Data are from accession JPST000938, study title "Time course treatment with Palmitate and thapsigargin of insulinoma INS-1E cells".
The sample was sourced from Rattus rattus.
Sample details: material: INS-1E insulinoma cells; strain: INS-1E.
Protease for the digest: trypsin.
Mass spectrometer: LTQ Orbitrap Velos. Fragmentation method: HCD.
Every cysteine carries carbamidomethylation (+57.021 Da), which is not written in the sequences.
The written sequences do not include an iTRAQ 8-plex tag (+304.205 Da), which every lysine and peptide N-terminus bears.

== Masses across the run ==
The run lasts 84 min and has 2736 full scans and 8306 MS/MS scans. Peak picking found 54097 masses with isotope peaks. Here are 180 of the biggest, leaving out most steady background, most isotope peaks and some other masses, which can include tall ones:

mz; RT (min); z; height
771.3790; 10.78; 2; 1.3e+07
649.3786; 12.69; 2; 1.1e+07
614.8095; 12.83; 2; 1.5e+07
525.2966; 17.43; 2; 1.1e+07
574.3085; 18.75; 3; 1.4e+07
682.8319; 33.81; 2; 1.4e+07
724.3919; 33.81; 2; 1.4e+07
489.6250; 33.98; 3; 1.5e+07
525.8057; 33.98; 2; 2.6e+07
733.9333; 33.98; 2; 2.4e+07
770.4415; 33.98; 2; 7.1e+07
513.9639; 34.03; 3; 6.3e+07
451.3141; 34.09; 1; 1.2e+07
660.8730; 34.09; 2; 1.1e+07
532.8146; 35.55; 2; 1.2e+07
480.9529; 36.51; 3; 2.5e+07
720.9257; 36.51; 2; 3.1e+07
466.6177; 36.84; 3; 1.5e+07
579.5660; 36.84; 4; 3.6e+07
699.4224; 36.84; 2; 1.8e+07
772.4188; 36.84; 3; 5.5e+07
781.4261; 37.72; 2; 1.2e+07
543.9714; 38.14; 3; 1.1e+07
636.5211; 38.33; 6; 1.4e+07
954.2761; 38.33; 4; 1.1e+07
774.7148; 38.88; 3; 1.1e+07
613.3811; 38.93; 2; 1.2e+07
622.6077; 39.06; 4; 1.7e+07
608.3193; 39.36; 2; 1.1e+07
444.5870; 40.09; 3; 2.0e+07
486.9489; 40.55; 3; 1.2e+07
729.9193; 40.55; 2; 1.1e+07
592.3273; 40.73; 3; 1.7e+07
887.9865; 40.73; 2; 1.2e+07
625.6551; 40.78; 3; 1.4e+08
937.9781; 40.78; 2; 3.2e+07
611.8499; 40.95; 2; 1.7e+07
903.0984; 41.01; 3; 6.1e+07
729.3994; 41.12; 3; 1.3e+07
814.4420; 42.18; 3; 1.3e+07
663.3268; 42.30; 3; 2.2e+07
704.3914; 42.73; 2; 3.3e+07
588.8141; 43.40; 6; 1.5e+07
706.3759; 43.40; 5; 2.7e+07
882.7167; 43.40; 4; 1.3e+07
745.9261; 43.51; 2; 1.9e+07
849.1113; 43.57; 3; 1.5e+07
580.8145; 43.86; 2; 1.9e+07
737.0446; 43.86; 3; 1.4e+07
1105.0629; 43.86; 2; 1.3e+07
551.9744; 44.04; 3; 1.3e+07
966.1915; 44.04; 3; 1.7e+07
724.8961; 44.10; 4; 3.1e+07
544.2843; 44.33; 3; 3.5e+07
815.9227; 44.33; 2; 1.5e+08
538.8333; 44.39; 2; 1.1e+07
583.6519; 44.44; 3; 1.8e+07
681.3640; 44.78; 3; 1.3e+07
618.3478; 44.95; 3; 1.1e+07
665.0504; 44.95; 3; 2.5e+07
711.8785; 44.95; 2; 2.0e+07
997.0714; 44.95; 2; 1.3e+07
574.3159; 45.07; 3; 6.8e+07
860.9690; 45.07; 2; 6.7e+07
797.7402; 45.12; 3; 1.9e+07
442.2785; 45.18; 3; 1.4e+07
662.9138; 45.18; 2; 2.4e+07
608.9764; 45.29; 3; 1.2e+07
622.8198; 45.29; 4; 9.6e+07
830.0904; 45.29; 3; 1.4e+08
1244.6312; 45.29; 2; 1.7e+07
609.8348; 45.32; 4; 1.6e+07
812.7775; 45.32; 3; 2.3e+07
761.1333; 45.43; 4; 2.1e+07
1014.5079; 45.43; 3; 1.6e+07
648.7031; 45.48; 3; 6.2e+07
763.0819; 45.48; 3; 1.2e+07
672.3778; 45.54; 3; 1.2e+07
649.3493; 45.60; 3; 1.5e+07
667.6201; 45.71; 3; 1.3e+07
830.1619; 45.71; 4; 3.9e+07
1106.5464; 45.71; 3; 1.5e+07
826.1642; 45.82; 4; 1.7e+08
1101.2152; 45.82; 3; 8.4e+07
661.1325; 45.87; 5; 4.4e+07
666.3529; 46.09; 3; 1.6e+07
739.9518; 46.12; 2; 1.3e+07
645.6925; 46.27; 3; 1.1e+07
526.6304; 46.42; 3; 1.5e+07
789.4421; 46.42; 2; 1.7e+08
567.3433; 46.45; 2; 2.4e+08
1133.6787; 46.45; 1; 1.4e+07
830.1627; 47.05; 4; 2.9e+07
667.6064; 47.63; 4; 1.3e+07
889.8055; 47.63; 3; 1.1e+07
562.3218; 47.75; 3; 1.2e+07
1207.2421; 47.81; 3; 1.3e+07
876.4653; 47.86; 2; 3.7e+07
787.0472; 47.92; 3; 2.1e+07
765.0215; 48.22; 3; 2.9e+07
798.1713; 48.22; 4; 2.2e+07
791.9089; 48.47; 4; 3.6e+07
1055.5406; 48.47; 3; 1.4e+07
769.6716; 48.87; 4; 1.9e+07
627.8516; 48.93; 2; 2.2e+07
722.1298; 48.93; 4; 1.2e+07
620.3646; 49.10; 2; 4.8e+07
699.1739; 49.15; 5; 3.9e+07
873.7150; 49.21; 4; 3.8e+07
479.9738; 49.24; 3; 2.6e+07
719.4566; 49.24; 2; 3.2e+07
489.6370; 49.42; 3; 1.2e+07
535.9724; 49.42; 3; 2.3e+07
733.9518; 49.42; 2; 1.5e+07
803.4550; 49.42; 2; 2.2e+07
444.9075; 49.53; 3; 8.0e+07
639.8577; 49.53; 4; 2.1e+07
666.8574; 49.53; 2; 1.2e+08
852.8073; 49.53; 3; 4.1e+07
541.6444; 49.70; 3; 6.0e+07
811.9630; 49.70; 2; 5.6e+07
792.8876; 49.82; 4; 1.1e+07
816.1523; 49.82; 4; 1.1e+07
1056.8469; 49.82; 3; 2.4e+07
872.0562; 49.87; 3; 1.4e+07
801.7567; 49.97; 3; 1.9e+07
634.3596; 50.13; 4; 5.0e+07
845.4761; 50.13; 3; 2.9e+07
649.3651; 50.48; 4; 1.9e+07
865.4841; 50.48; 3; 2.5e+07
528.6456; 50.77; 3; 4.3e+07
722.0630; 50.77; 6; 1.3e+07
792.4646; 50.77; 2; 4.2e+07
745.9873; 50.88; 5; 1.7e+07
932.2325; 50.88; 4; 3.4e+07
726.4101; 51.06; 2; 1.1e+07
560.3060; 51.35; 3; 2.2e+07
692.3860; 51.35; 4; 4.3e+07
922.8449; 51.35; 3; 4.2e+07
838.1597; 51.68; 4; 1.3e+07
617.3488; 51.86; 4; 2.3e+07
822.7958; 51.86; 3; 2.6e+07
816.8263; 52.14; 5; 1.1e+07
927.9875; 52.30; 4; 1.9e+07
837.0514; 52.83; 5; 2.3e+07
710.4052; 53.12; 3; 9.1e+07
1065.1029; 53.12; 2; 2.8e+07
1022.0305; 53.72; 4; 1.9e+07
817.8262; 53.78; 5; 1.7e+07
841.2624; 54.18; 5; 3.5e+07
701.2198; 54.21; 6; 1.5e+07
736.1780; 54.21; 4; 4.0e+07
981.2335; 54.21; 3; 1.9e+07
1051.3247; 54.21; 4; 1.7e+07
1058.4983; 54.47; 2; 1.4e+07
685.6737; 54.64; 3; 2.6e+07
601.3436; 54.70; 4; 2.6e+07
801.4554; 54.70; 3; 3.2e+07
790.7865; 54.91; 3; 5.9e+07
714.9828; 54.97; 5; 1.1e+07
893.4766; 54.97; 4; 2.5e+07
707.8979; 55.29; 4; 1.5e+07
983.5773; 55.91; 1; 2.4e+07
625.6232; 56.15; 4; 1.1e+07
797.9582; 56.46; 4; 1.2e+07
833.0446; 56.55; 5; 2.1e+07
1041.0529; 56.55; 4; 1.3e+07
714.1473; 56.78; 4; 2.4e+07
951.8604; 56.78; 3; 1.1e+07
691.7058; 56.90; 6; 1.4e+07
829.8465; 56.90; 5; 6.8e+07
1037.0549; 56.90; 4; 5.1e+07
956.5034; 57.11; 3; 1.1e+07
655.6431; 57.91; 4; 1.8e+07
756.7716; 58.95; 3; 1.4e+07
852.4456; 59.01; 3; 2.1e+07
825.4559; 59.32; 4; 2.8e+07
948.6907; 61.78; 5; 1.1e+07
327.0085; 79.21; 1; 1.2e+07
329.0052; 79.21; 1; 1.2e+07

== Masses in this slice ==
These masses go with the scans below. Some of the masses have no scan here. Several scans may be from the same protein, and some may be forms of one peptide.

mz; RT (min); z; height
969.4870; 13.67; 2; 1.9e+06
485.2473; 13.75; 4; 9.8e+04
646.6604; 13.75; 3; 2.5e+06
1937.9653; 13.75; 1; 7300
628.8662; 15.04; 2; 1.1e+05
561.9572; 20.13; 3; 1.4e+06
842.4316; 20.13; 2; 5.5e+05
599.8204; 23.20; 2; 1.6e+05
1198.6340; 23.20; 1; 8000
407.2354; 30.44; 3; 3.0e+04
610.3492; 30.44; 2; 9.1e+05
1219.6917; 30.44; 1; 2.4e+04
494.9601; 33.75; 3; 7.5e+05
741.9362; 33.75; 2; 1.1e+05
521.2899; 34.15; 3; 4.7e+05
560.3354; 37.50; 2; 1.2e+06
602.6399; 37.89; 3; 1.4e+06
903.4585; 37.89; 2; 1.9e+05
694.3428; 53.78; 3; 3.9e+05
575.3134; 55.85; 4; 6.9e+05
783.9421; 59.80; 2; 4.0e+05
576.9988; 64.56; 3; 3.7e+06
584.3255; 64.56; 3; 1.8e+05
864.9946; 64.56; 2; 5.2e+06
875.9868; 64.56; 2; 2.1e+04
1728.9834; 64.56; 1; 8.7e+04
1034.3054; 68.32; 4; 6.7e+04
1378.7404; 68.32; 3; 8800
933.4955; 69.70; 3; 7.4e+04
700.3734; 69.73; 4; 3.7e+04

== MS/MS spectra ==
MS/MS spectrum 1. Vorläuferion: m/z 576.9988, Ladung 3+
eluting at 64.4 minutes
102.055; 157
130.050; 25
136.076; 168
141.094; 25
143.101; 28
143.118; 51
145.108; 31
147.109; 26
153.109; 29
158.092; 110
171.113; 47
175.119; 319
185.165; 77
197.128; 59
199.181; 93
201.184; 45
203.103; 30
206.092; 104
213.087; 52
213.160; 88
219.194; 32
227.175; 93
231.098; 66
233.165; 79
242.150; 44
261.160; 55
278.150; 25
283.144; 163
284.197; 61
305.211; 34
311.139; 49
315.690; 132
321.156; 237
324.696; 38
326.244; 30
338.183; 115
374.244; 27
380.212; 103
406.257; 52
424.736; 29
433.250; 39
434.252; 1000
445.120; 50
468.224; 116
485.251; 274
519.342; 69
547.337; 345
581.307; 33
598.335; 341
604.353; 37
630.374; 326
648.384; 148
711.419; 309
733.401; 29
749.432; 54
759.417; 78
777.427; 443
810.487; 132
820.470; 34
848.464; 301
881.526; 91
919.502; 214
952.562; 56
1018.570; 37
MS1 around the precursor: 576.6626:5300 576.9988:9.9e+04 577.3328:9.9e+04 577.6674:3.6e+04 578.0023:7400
Top candidate: EITEAAVLLFYR (0.99)
Marked peaks: 102.06 -> immonium E; 136.08 -> immonium Y; 143.12 -> AV-28 internal; 158.09 -> y1-17; 171.11 -> AV internal; 175.12 -> y1; 185.17 -> VL-28 internal; 199.18 -> LL-28 internal; 203.10 -> TE-28 internal; 213.09 -> TE-18 internal; 213.16 -> VL internal; 227.18 -> LL internal; 231.10 -> TE internal; 233.17 -> LF-28 internal; 242.15 -> AAV internal; 261.16 -> LF internal; 283.14 -> FY-28 internal; 284.20 -> AVL internal; 305.21 -> cleaved tag; 311.14 -> FY internal; 321.16 -> y2-17; 326.24 -> VLL internal; 338.18 -> y2; 374.24 -> LLF internal; 406.26 -> a1; 434.25 -> b1; 468.22 -> y3-17; 485.25 -> y3; 519.34 -> a2; 547.34 -> b2; 581.31 -> y4-17; 598.34 -> y4; 630.37 -> b3-18; 648.38 -> b3; 711.42 -> y5; 749.43 -> a4; 759.42 -> b4-18; 777.43 -> b4; 810.49 -> y6; 820.47 -> a5; 848.46 -> b5; 881.53 -> y7; 919.50 -> b6; 952.56 -> y8; 1018.57 -> b7

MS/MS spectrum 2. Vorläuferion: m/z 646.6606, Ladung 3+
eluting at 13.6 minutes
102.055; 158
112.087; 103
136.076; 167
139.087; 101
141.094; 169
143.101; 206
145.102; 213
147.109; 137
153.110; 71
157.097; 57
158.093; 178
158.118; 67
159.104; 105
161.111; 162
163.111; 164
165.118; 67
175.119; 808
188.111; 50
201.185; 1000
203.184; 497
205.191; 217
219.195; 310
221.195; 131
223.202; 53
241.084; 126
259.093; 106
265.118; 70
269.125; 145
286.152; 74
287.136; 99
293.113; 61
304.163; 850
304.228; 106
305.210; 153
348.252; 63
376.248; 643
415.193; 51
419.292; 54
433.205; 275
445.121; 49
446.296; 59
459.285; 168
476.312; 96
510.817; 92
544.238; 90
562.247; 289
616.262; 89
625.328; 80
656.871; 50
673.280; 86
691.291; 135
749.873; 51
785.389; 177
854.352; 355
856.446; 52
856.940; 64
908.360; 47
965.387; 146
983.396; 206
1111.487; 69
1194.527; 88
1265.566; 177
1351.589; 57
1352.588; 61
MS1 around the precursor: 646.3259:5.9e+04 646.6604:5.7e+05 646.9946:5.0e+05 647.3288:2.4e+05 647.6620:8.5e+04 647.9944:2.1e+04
Top candidate: AM[Oxidation]KEYEEEER (0.99)
Marked peaks: 102.06 -> immonium E; 112.09 -> immonium R-17; 136.08 -> immonium Y; 158.09 -> y1-17; 175.12 -> y1; 241.08 -> EE-18 internal; 259.09 -> EE internal; 265.12 -> EY-28 internal; 286.15 -> y2-18; 287.14 -> y2-17; 293.11 -> EY internal; 304.16 -> y2; 305.21 -> cleaved tag; 348.25 -> a1; 376.25 -> b1; 415.19 -> y3-18; 433.21 -> y3; 459.29 -> b2-64; 544.24 -> y4-18; 562.25 -> y4; 625.33 -> p-64^3; 673.28 -> y5-18; 691.29 -> y5; 854.35 -> y6; 965.39 -> y7-18; 983.40 -> y7

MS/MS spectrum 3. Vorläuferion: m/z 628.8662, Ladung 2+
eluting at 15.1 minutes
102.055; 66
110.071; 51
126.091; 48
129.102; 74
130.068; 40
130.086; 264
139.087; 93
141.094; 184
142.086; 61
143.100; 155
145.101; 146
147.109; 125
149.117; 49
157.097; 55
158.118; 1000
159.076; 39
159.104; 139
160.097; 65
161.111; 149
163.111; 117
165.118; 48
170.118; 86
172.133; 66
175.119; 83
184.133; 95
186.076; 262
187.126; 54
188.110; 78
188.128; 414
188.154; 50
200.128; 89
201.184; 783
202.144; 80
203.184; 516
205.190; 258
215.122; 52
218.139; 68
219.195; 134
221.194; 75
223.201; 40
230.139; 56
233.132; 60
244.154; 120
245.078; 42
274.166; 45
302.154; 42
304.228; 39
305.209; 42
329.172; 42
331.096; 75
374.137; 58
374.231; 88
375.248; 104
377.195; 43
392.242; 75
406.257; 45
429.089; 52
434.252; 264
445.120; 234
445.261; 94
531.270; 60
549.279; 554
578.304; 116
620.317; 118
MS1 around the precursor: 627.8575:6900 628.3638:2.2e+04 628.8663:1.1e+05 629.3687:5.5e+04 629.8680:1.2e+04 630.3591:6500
Top candidate: unidentified

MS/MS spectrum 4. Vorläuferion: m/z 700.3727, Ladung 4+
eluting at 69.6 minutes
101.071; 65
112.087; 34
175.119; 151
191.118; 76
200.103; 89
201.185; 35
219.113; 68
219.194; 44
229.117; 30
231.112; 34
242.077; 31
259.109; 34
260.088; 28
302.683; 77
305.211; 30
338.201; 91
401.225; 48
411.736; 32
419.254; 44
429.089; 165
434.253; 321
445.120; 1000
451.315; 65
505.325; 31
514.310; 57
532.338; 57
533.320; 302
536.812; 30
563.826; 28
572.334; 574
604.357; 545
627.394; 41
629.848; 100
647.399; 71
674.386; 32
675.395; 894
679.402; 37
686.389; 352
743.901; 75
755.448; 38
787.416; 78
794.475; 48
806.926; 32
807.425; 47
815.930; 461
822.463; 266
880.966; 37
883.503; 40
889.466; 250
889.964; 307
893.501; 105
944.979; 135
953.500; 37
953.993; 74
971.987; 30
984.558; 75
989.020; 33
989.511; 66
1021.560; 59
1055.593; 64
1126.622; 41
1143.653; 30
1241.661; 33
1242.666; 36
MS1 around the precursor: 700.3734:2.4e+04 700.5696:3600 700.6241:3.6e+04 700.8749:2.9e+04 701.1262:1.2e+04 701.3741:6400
Top candidate: EVAAFAQFGSDLDAATQQLLSRGV (0.99)
Marked peaks: 101.07 -> immonium Q; 112.09 -> immonium R-17; 191.12 -> AF-28 internal; 200.10 -> AQ internal; 219.11 -> AF internal; 229.12 -> DL internal; 242.08 -> GSD-18 internal; 260.09 -> GSD internal; 305.21 -> cleaved tag; 401.23 -> y4-17; 434.25 -> b1; 505.33 -> a2; 514.31 -> y5-17; 533.32 -> b2; 536.81 -> y10^2; 563.83 -> y11-17^2; 572.33 -> y11^2; 604.36 -> b3; 627.39 -> y6-17; 629.85 -> y12^2; 647.40 -> a4; 675.40 -> b4; 686.39 -> y13^2; 743.90 -> y14^2; 755.45 -> y7-17; 787.42 -> y15^2; 794.48 -> a5; 806.93 -> y16-18^2; 807.43 -> y16-17^2; 815.93 -> y16^2; 822.46 -> b5; 880.97 -> y17-17^2; 883.50 -> y8-17; 889.47 -> y17^2; 889.96 -> y17^2 13C; 893.50 -> b6; 944.98 -> y18-17^2; 953.50 -> y18^2; 953.99 -> y18^2 13C; 984.56 -> y9-17; 989.02 -> y19^2; 989.51 -> y19^2 13C; 1021.56 -> b7; 1055.59 -> y10-17; 1126.62 -> y11-17; 1143.65 -> y11; 1241.66 -> y12-17; 1242.67 -> y12-17 13C

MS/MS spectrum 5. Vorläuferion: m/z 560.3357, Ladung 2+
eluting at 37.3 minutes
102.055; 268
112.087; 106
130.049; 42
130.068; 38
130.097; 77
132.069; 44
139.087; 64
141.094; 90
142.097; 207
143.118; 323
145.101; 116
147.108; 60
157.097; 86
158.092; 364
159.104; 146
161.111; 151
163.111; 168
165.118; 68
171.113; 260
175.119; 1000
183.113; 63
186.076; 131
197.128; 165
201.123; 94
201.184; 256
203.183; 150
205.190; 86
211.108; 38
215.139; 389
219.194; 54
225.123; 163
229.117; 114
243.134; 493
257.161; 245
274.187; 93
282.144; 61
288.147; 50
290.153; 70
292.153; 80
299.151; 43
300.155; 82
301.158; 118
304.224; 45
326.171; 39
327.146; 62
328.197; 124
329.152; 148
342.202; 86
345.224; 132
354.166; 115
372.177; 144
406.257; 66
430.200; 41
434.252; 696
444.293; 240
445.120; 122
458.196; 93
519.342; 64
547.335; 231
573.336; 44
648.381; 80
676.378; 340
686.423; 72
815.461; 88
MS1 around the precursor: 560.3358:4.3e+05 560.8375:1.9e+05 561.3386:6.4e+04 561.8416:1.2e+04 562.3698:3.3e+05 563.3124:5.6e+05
Top candidate: ELEVAVR (0.99)
Marked peaks: 102.06 -> immonium E; 112.09 -> immonium R-17; 158.09 -> y1-17; 175.12 -> y1; 257.16 -> y2-17; 274.19 -> y2; 282.14 -> EVA-18 internal; 300.16 -> EVA internal; 328.20 -> y3-17; 342.20 -> LEV internal; 345.22 -> y3; 406.26 -> a1; 434.25 -> b1; 444.29 -> y4; 519.34 -> a2; 547.34 -> b2; 573.34 -> y5; 648.38 -> a3; 676.38 -> b3; 686.42 -> y6

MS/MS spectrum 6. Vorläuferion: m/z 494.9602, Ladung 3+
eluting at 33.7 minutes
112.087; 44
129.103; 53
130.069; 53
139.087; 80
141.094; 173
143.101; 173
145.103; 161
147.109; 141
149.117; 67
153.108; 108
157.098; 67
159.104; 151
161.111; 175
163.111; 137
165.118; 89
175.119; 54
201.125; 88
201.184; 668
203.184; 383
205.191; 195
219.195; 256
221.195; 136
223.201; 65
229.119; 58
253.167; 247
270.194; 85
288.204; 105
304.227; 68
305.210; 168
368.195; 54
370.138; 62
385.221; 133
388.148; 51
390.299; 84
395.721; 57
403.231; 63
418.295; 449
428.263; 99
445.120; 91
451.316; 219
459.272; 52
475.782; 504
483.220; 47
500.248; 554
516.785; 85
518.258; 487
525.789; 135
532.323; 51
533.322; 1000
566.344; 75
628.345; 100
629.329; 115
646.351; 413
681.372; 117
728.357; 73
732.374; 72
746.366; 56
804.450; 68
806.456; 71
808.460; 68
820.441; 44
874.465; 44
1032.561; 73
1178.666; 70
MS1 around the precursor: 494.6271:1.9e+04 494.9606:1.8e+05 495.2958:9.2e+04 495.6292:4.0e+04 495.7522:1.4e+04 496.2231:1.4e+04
Top candidate: LDLRDDK (0.99)
Marked peaks: 112.09 -> immonium R-17; 305.21 -> cleaved tag; 385.22 -> DLR internal; 390.30 -> a1; 418.30 -> b1; 451.32 -> y1; 459.27 -> b5^2; 475.78 -> y5^2; 500.25 -> DLRD internal; 516.79 -> b6^2; 533.32 -> b2; 566.34 -> y2; 681.37 -> y3; 820.44 -> y4-17; 1032.56 -> b6

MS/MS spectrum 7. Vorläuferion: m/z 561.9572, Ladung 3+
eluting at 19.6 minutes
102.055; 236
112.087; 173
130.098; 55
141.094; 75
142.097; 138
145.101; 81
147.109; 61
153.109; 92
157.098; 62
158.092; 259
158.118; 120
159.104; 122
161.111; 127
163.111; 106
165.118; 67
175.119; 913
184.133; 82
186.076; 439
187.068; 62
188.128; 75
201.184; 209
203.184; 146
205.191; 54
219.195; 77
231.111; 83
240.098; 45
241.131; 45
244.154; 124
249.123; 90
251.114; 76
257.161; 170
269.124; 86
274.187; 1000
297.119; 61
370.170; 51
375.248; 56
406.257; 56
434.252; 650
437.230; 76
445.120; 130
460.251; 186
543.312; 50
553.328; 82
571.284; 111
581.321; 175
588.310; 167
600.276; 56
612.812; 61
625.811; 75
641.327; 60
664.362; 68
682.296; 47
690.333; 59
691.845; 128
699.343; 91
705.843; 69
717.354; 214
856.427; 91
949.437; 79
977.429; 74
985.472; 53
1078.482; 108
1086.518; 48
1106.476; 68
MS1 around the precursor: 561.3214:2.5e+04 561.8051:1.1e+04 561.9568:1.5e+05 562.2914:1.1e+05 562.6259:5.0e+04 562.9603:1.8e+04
Top candidate: EFTEREQGEVR (0.99)
Marked peaks: 102.06 -> immonium E; 112.09 -> immonium R-17; 158.09 -> y1-17; 175.12 -> y1; 187.07 -> GE internal; 231.11 -> FT-18 internal; 249.12 -> FT internal; 257.16 -> y2-17; 274.19 -> y2; 406.26 -> a1; 434.25 -> b1; 437.23 -> y7^2; 460.25 -> y4; 553.33 -> a2; 571.28 -> y5-17; 581.32 -> b2; 588.31 -> y5; 612.81 -> b7^2; 625.81 -> y10^2; 641.33 -> b8^2; 664.36 -> b3-18; 699.34 -> y6-18; 705.84 -> b9^2; 717.35 -> y6; 856.43 -> y7-17; 985.47 -> y8-17; 1086.52 -> y9-17

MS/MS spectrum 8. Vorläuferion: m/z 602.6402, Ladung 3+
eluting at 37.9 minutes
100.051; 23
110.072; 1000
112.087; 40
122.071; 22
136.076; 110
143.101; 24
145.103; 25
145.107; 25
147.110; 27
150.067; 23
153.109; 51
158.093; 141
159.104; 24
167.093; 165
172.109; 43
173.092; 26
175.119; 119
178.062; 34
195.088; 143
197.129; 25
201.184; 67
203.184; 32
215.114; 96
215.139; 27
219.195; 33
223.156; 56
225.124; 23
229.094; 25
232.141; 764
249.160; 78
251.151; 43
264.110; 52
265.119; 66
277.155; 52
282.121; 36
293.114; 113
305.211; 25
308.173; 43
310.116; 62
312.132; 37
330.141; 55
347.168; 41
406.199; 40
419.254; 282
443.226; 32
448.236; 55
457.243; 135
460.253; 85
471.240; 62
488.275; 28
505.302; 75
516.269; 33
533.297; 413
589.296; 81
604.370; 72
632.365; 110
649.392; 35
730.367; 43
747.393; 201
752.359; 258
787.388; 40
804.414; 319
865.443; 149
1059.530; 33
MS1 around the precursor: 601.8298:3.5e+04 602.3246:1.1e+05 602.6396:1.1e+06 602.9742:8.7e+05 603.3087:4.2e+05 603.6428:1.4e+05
Top candidate: NNVDGHLYELDGR (0.99)
Marked peaks: 110.07 -> immonium H; 112.09 -> immonium R-17; 136.08 -> immonium Y; 158.09 -> y1-17; 167.09 -> GH-28 internal; 175.12 -> y1; 195.09 -> GH internal; 215.11 -> y2-17; 223.16 -> HL-28 internal; 232.14 -> y2; 249.16 -> LY-28 internal; 251.15 -> HL internal; 265.12 -> YE-28 internal; 277.16 -> LY internal; 293.11 -> YE internal; 305.21 -> cleaved tag; 308.17 -> GHL internal; 310.12 -> DGH internal; 330.14 -> y3-17; 347.17 -> y3; 406.20 -> LYE internal; 419.25 -> b1; 443.23 -> y4-17; 460.25 -> y4; 471.24 -> b6^2; 505.30 -> a2; 516.27 -> b2-17; 533.30 -> b2; 589.30 -> y5; 604.37 -> a3; 632.37 -> b3; 747.39 -> b4; 752.36 -> y6; 787.39 -> b5-17; 804.41 -> b5; 865.44 -> y7; 1059.53 -> y9

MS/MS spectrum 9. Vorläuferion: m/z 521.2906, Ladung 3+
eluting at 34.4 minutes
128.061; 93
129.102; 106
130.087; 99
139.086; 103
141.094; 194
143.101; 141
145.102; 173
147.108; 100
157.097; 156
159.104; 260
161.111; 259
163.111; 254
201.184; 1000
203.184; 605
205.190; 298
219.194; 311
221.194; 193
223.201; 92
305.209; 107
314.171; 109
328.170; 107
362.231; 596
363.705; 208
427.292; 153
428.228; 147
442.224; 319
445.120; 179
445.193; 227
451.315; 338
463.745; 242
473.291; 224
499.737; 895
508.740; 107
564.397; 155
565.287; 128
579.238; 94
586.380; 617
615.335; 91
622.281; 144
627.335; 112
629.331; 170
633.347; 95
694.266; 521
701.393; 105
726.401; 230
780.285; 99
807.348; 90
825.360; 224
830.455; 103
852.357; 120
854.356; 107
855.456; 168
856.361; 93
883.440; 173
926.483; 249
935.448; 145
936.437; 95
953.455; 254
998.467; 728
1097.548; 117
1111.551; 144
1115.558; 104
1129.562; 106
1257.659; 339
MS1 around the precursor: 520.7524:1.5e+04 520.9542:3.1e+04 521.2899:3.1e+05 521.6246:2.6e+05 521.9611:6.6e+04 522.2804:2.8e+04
Top candidate: EMM[Oxidation]SQALK (0.85); or other (0.15)
Marked peaks: 305.21 -> cleaved tag; 451.32 -> y1; 564.40 -> y2; 565.29 -> b2; 998.47 -> b6; 1111.55 -> b7

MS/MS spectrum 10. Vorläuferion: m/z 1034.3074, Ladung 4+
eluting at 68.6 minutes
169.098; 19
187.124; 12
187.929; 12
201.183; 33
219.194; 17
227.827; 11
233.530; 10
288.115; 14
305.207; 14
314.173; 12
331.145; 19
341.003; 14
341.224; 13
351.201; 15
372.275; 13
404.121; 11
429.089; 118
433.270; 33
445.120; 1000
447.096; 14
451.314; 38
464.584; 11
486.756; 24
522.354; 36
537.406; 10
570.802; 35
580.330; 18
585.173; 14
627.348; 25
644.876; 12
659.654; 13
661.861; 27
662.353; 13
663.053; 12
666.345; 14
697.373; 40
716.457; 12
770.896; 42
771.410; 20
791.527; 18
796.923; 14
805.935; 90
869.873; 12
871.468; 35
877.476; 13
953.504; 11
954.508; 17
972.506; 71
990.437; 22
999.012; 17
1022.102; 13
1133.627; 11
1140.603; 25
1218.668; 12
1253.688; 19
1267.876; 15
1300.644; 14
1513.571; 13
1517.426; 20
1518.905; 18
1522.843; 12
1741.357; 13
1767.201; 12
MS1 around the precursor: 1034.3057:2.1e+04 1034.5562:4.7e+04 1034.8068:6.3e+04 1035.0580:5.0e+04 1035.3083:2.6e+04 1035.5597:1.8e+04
Top candidate: QFYQTPALSAELVCAVLQLSPPEHTEEGLVAK (0.90)
Marked peaks: 305.21 -> cleaved tag; 433.27 -> b1; 451.31 -> y1; 522.35 -> y2; 580.33 -> b2; 791.53 -> y5; 796.92 -> y12-18^2; 805.94 -> y12^2; 871.47 -> b4; 954.51 -> b5-18; 972.51 -> b5; 1133.63 -> y8-17; 1140.60 -> b7; 1253.69 -> b8

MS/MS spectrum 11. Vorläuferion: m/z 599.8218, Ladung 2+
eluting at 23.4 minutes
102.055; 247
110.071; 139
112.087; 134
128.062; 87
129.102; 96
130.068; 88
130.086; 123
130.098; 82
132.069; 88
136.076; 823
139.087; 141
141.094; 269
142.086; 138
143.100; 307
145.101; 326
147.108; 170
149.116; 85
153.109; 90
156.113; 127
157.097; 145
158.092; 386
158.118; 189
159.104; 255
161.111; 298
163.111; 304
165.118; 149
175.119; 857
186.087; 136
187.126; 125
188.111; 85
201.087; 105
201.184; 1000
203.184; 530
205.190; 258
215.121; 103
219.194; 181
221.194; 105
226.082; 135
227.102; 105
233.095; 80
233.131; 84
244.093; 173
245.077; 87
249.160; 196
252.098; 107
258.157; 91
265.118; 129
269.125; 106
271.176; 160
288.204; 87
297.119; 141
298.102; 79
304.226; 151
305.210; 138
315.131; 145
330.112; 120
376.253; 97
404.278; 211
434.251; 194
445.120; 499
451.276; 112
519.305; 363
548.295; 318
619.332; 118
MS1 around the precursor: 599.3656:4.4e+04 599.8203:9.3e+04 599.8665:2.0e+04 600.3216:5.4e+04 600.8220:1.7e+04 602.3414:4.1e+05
Top candidate: ENAEYLR (0.99)
Marked peaks: 102.06 -> immonium E; 112.09 -> immonium R-17; 136.08 -> immonium Y; 158.09 -> y1-17; 175.12 -> y1; 271.18 -> y2-17; 288.20 -> y2; 297.12 -> NAE-18 internal; 305.21 -> cleaved tag; 315.13 -> NAE internal; 434.25 -> b1; 451.28 -> y3; 548.30 -> b2; 619.33 -> b3

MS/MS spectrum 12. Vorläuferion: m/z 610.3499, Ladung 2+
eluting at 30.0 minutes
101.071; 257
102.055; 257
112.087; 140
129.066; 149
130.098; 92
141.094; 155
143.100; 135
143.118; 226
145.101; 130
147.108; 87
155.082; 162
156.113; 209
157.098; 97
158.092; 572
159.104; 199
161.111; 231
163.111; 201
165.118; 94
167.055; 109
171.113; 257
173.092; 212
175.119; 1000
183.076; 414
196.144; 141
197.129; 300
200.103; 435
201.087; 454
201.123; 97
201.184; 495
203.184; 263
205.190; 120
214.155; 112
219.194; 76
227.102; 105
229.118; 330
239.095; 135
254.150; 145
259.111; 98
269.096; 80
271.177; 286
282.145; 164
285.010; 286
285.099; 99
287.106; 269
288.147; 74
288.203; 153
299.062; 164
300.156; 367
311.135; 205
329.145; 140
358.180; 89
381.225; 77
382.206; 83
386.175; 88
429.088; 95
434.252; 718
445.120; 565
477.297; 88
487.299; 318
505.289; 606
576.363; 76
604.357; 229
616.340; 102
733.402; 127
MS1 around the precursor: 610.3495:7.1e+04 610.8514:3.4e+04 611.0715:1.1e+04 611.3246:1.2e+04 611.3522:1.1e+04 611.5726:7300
Top candidate: EAVEAQIR (0.99)
Marked peaks: 101.07 -> immonium Q; 102.06 -> immonium E; 112.09 -> immonium R-17; 158.09 -> y1-17; 175.12 -> y1; 271.18 -> y2-17; 288.20 -> y2; 300.16 -> y5-17^2; 311.14 -> EAQ-18 internal; 329.15 -> EAQ internal; 434.25 -> b1; 477.30 -> a2; 487.30 -> y4; 505.29 -> b2; 576.36 -> a3; 604.36 -> b3; 616.34 -> y5; 733.40 -> b4

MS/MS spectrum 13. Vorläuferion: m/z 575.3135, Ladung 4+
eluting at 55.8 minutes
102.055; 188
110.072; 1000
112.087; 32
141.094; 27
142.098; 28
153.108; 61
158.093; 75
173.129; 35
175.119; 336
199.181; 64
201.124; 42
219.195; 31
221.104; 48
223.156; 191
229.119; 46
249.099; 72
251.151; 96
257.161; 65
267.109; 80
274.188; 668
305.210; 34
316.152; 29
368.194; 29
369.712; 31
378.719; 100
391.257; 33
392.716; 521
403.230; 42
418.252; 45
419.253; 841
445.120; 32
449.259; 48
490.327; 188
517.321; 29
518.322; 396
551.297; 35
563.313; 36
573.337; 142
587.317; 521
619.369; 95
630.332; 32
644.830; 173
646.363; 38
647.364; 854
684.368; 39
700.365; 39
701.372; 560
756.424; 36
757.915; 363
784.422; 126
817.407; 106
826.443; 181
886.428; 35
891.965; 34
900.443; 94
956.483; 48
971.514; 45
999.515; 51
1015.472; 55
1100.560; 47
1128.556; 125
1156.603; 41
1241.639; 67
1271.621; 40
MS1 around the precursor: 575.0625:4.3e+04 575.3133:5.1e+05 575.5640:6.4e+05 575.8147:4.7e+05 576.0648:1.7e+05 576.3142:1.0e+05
Top candidate: NVEHIIDSLRDEGIEVR (0.99)
Marked peaks: 102.06 -> immonium E; 110.07 -> immonium H; 112.09 -> immonium R-17; 158.09 -> y1-17; 173.13 -> SL-28 internal; 175.12 -> y1; 201.12 -> SL internal; 223.16 -> HI-28 internal; 229.12 -> VE internal; 249.10 -> EH-18 internal; 251.15 -> HI internal; 257.16 -> y2-17; 267.11 -> EH internal; 274.19 -> y2; 305.21 -> cleaved tag; 316.15 -> IDS internal; 391.26 -> a1; 392.72 -> b4^2; 403.23 -> y3; 419.25 -> b1; 449.26 -> b5^2; 490.33 -> a2; 518.32 -> b2; 551.30 -> y14^3; 563.31 -> b7^2; 573.34 -> y5; 587.32 -> y10^2; 619.37 -> a3; 644.83 -> y11^2; 647.36 -> b3; 684.37 -> y6-18; 701.37 -> y12^2; 756.42 -> a4; 757.92 -> y13^2; 784.42 -> b4; 817.41 -> y7; 826.44 -> y14^2; 891.97 -> b13^2; 956.48 -> y8-17; 1156.60 -> y10-17; 1271.62 -> y11-17

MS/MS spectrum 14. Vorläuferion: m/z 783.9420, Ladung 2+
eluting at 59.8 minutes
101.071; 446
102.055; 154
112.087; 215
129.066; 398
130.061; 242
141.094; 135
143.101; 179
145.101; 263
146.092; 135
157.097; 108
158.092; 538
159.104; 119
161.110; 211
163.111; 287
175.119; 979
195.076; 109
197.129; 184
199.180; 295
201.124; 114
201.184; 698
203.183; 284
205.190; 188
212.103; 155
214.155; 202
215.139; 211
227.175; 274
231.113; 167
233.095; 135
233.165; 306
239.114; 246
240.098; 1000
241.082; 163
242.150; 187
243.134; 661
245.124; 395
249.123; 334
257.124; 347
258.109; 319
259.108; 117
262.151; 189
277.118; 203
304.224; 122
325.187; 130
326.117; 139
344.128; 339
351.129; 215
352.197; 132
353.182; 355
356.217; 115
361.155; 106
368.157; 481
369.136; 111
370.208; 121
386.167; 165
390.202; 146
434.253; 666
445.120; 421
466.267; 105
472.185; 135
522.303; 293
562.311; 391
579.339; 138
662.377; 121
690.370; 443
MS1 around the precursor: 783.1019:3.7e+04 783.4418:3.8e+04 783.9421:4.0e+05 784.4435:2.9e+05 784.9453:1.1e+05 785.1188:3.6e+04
Top candidate: EQQLLEFLSR (0.99)
Marked peaks: 101.07 -> immonium Q; 102.06 -> immonium E; 112.09 -> immonium R-17; 158.09 -> y1-17; 175.12 -> y1; 245.12 -> y2-17; 262.15 -> y2; 356.22 -> LLE internal; 370.21 -> QQL internal; 390.20 -> LEF internal; 434.25 -> b1; 522.30 -> y4; 562.31 -> b2; 662.38 -> a3; 690.37 -> b3

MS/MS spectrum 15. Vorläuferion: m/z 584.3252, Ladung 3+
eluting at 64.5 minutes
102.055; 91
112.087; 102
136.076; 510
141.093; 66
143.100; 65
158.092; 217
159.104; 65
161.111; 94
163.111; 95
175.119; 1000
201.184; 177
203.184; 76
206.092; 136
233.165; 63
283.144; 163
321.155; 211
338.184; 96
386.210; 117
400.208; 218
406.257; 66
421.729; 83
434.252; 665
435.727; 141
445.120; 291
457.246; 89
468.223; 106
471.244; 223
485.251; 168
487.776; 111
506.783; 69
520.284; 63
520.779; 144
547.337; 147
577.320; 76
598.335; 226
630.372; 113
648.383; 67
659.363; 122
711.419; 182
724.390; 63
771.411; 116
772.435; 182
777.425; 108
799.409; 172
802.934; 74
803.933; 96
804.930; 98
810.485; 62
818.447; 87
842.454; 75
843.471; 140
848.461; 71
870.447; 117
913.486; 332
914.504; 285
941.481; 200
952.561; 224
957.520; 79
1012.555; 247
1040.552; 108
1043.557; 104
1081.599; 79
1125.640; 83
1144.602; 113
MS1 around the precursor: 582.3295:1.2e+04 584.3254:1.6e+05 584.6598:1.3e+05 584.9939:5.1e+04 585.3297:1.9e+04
Compared with scan 1, this peptide measures about 21.98 Da heavier. Shared peaks include that scan's b3, y1, y2, y3, y4, y5, y6 and y8. Moved by the same mass: scan 1's b4 to 799.41, b5 to 870.45, b6 to 941.48, b7 to 1040.55.
Top candidate: EITEAAVLLFYR with a sodium ion in place of a proton (+21.982 Da) (unlocalised) (0.90)
Marked peaks: 102.06 -> immonium E; 112.09 -> immonium R-17; 136.08 -> immonium Y; 158.09 -> y1-17; 175.12 -> y1; 321.16 -> y2-17; 338.18 -> y2; 406.26 -> a1; 434.25 -> b1; 468.22 -> y3-17; 485.25 -> y3; 547.34 -> b2; 598.34 -> y4; 630.37 -> b3-18; 648.38 -> b3; 659.36 -> y11^2; 711.42 -> y5; 771.41 -> a4; 799.41 -> b4; 810.49 -> y6; 842.45 -> a5; 870.45 -> b5; 913.49 -> a6; 914.50 -> a6 13C; 941.48 -> b6; 952.56 -> y8; 1012.56 -> a7; 1040.55 -> b7

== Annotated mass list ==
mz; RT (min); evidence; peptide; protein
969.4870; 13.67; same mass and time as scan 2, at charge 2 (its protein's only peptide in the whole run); AM[Oxidation]KEYEEEER; Cdc37 (rests on one peptide)
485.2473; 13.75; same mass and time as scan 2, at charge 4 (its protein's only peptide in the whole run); AM[Oxidation]KEYEEEER; Cdc37 (rests on one peptide)
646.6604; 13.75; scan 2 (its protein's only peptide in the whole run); AM[Oxidation]KEYEEEER; Cdc37 (rests on one peptide)
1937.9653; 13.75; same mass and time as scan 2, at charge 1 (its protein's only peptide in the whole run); AM[Oxidation]KEYEEEER; Cdc37 (rests on one peptide)
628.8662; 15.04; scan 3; not assigned; -
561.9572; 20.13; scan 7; EFTEREQGEVR; Uchl1
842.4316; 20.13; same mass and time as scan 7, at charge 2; EFTEREQGEVR; Uchl1
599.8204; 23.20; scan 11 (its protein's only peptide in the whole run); ENAEYLR; Egfr (rests on one peptide)
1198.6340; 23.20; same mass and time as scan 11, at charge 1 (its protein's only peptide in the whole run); ENAEYLR; Egfr (rests on one peptide)
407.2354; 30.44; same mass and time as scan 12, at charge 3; EAVEAQIR; Lrba
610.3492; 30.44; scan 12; EAVEAQIR; Lrba
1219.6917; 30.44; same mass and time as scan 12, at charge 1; EAVEAQIR; Lrba
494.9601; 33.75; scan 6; LDLRDDK; Rac1
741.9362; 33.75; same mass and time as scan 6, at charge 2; LDLRDDK; Rac1
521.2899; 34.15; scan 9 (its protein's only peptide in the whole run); EMM[Oxidation]SQALK; Ets1 (rests on one peptide)
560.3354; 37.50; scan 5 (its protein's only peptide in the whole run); ELEVAVR; Fuca2 (rests on one peptide)
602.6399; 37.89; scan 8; NNVDGHLYELDGR; Uchl1
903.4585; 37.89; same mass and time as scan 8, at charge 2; NNVDGHLYELDGR; Uchl1
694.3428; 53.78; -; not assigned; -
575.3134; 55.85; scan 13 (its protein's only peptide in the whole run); NVEHIIDSLRDEGIEVR; Nadk2 (rests on one peptide)
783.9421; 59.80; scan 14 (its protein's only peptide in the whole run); EQQLLEFLSR; Ttc5 (rests on one peptide)
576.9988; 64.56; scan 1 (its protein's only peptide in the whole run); EITEAAVLLFYR; Itln1 (rests on one peptide)
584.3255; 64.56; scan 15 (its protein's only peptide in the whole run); EITEAAVLLFYR + a sodium ion in place of a proton (+21.982 Da) (site open); Itln1 (rests on one peptide)
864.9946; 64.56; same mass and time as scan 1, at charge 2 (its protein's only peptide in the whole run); EITEAAVLLFYR; Itln1 (rests on one peptide)
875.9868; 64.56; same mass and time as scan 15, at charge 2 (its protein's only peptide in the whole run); EITEAAVLLFYR, carrying a sodium ion in place of a proton (+21.982 Da) at an undetermined site; Itln1 (rests on one peptide)
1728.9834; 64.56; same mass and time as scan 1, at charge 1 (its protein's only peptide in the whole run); EITEAAVLLFYR; Itln1 (rests on one peptide)
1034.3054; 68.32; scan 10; QFYQTPALSAELVCAVLQLSPPEHTEEGLVAK; Rnf213
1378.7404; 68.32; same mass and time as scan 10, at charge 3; QFYQTPALSAELVCAVLQLSPPEHTEEGLVAK; Rnf213
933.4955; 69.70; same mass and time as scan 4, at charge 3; EVAAFAQFGSDLDAATQQLLSRGV; Atp5f1a
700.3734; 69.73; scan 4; EVAAFAQFGSDLDAATQQLLSRGV; Atp5f1a

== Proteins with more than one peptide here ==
- Scans 7 and 8: 2 peptides of Ubiquitin carboxyl-terminal hydrolase isozyme L1 (Uchl1, Q00981, Rattus norvegicus). These scans cover residues 166-178 and 203-213 of its 223 residues.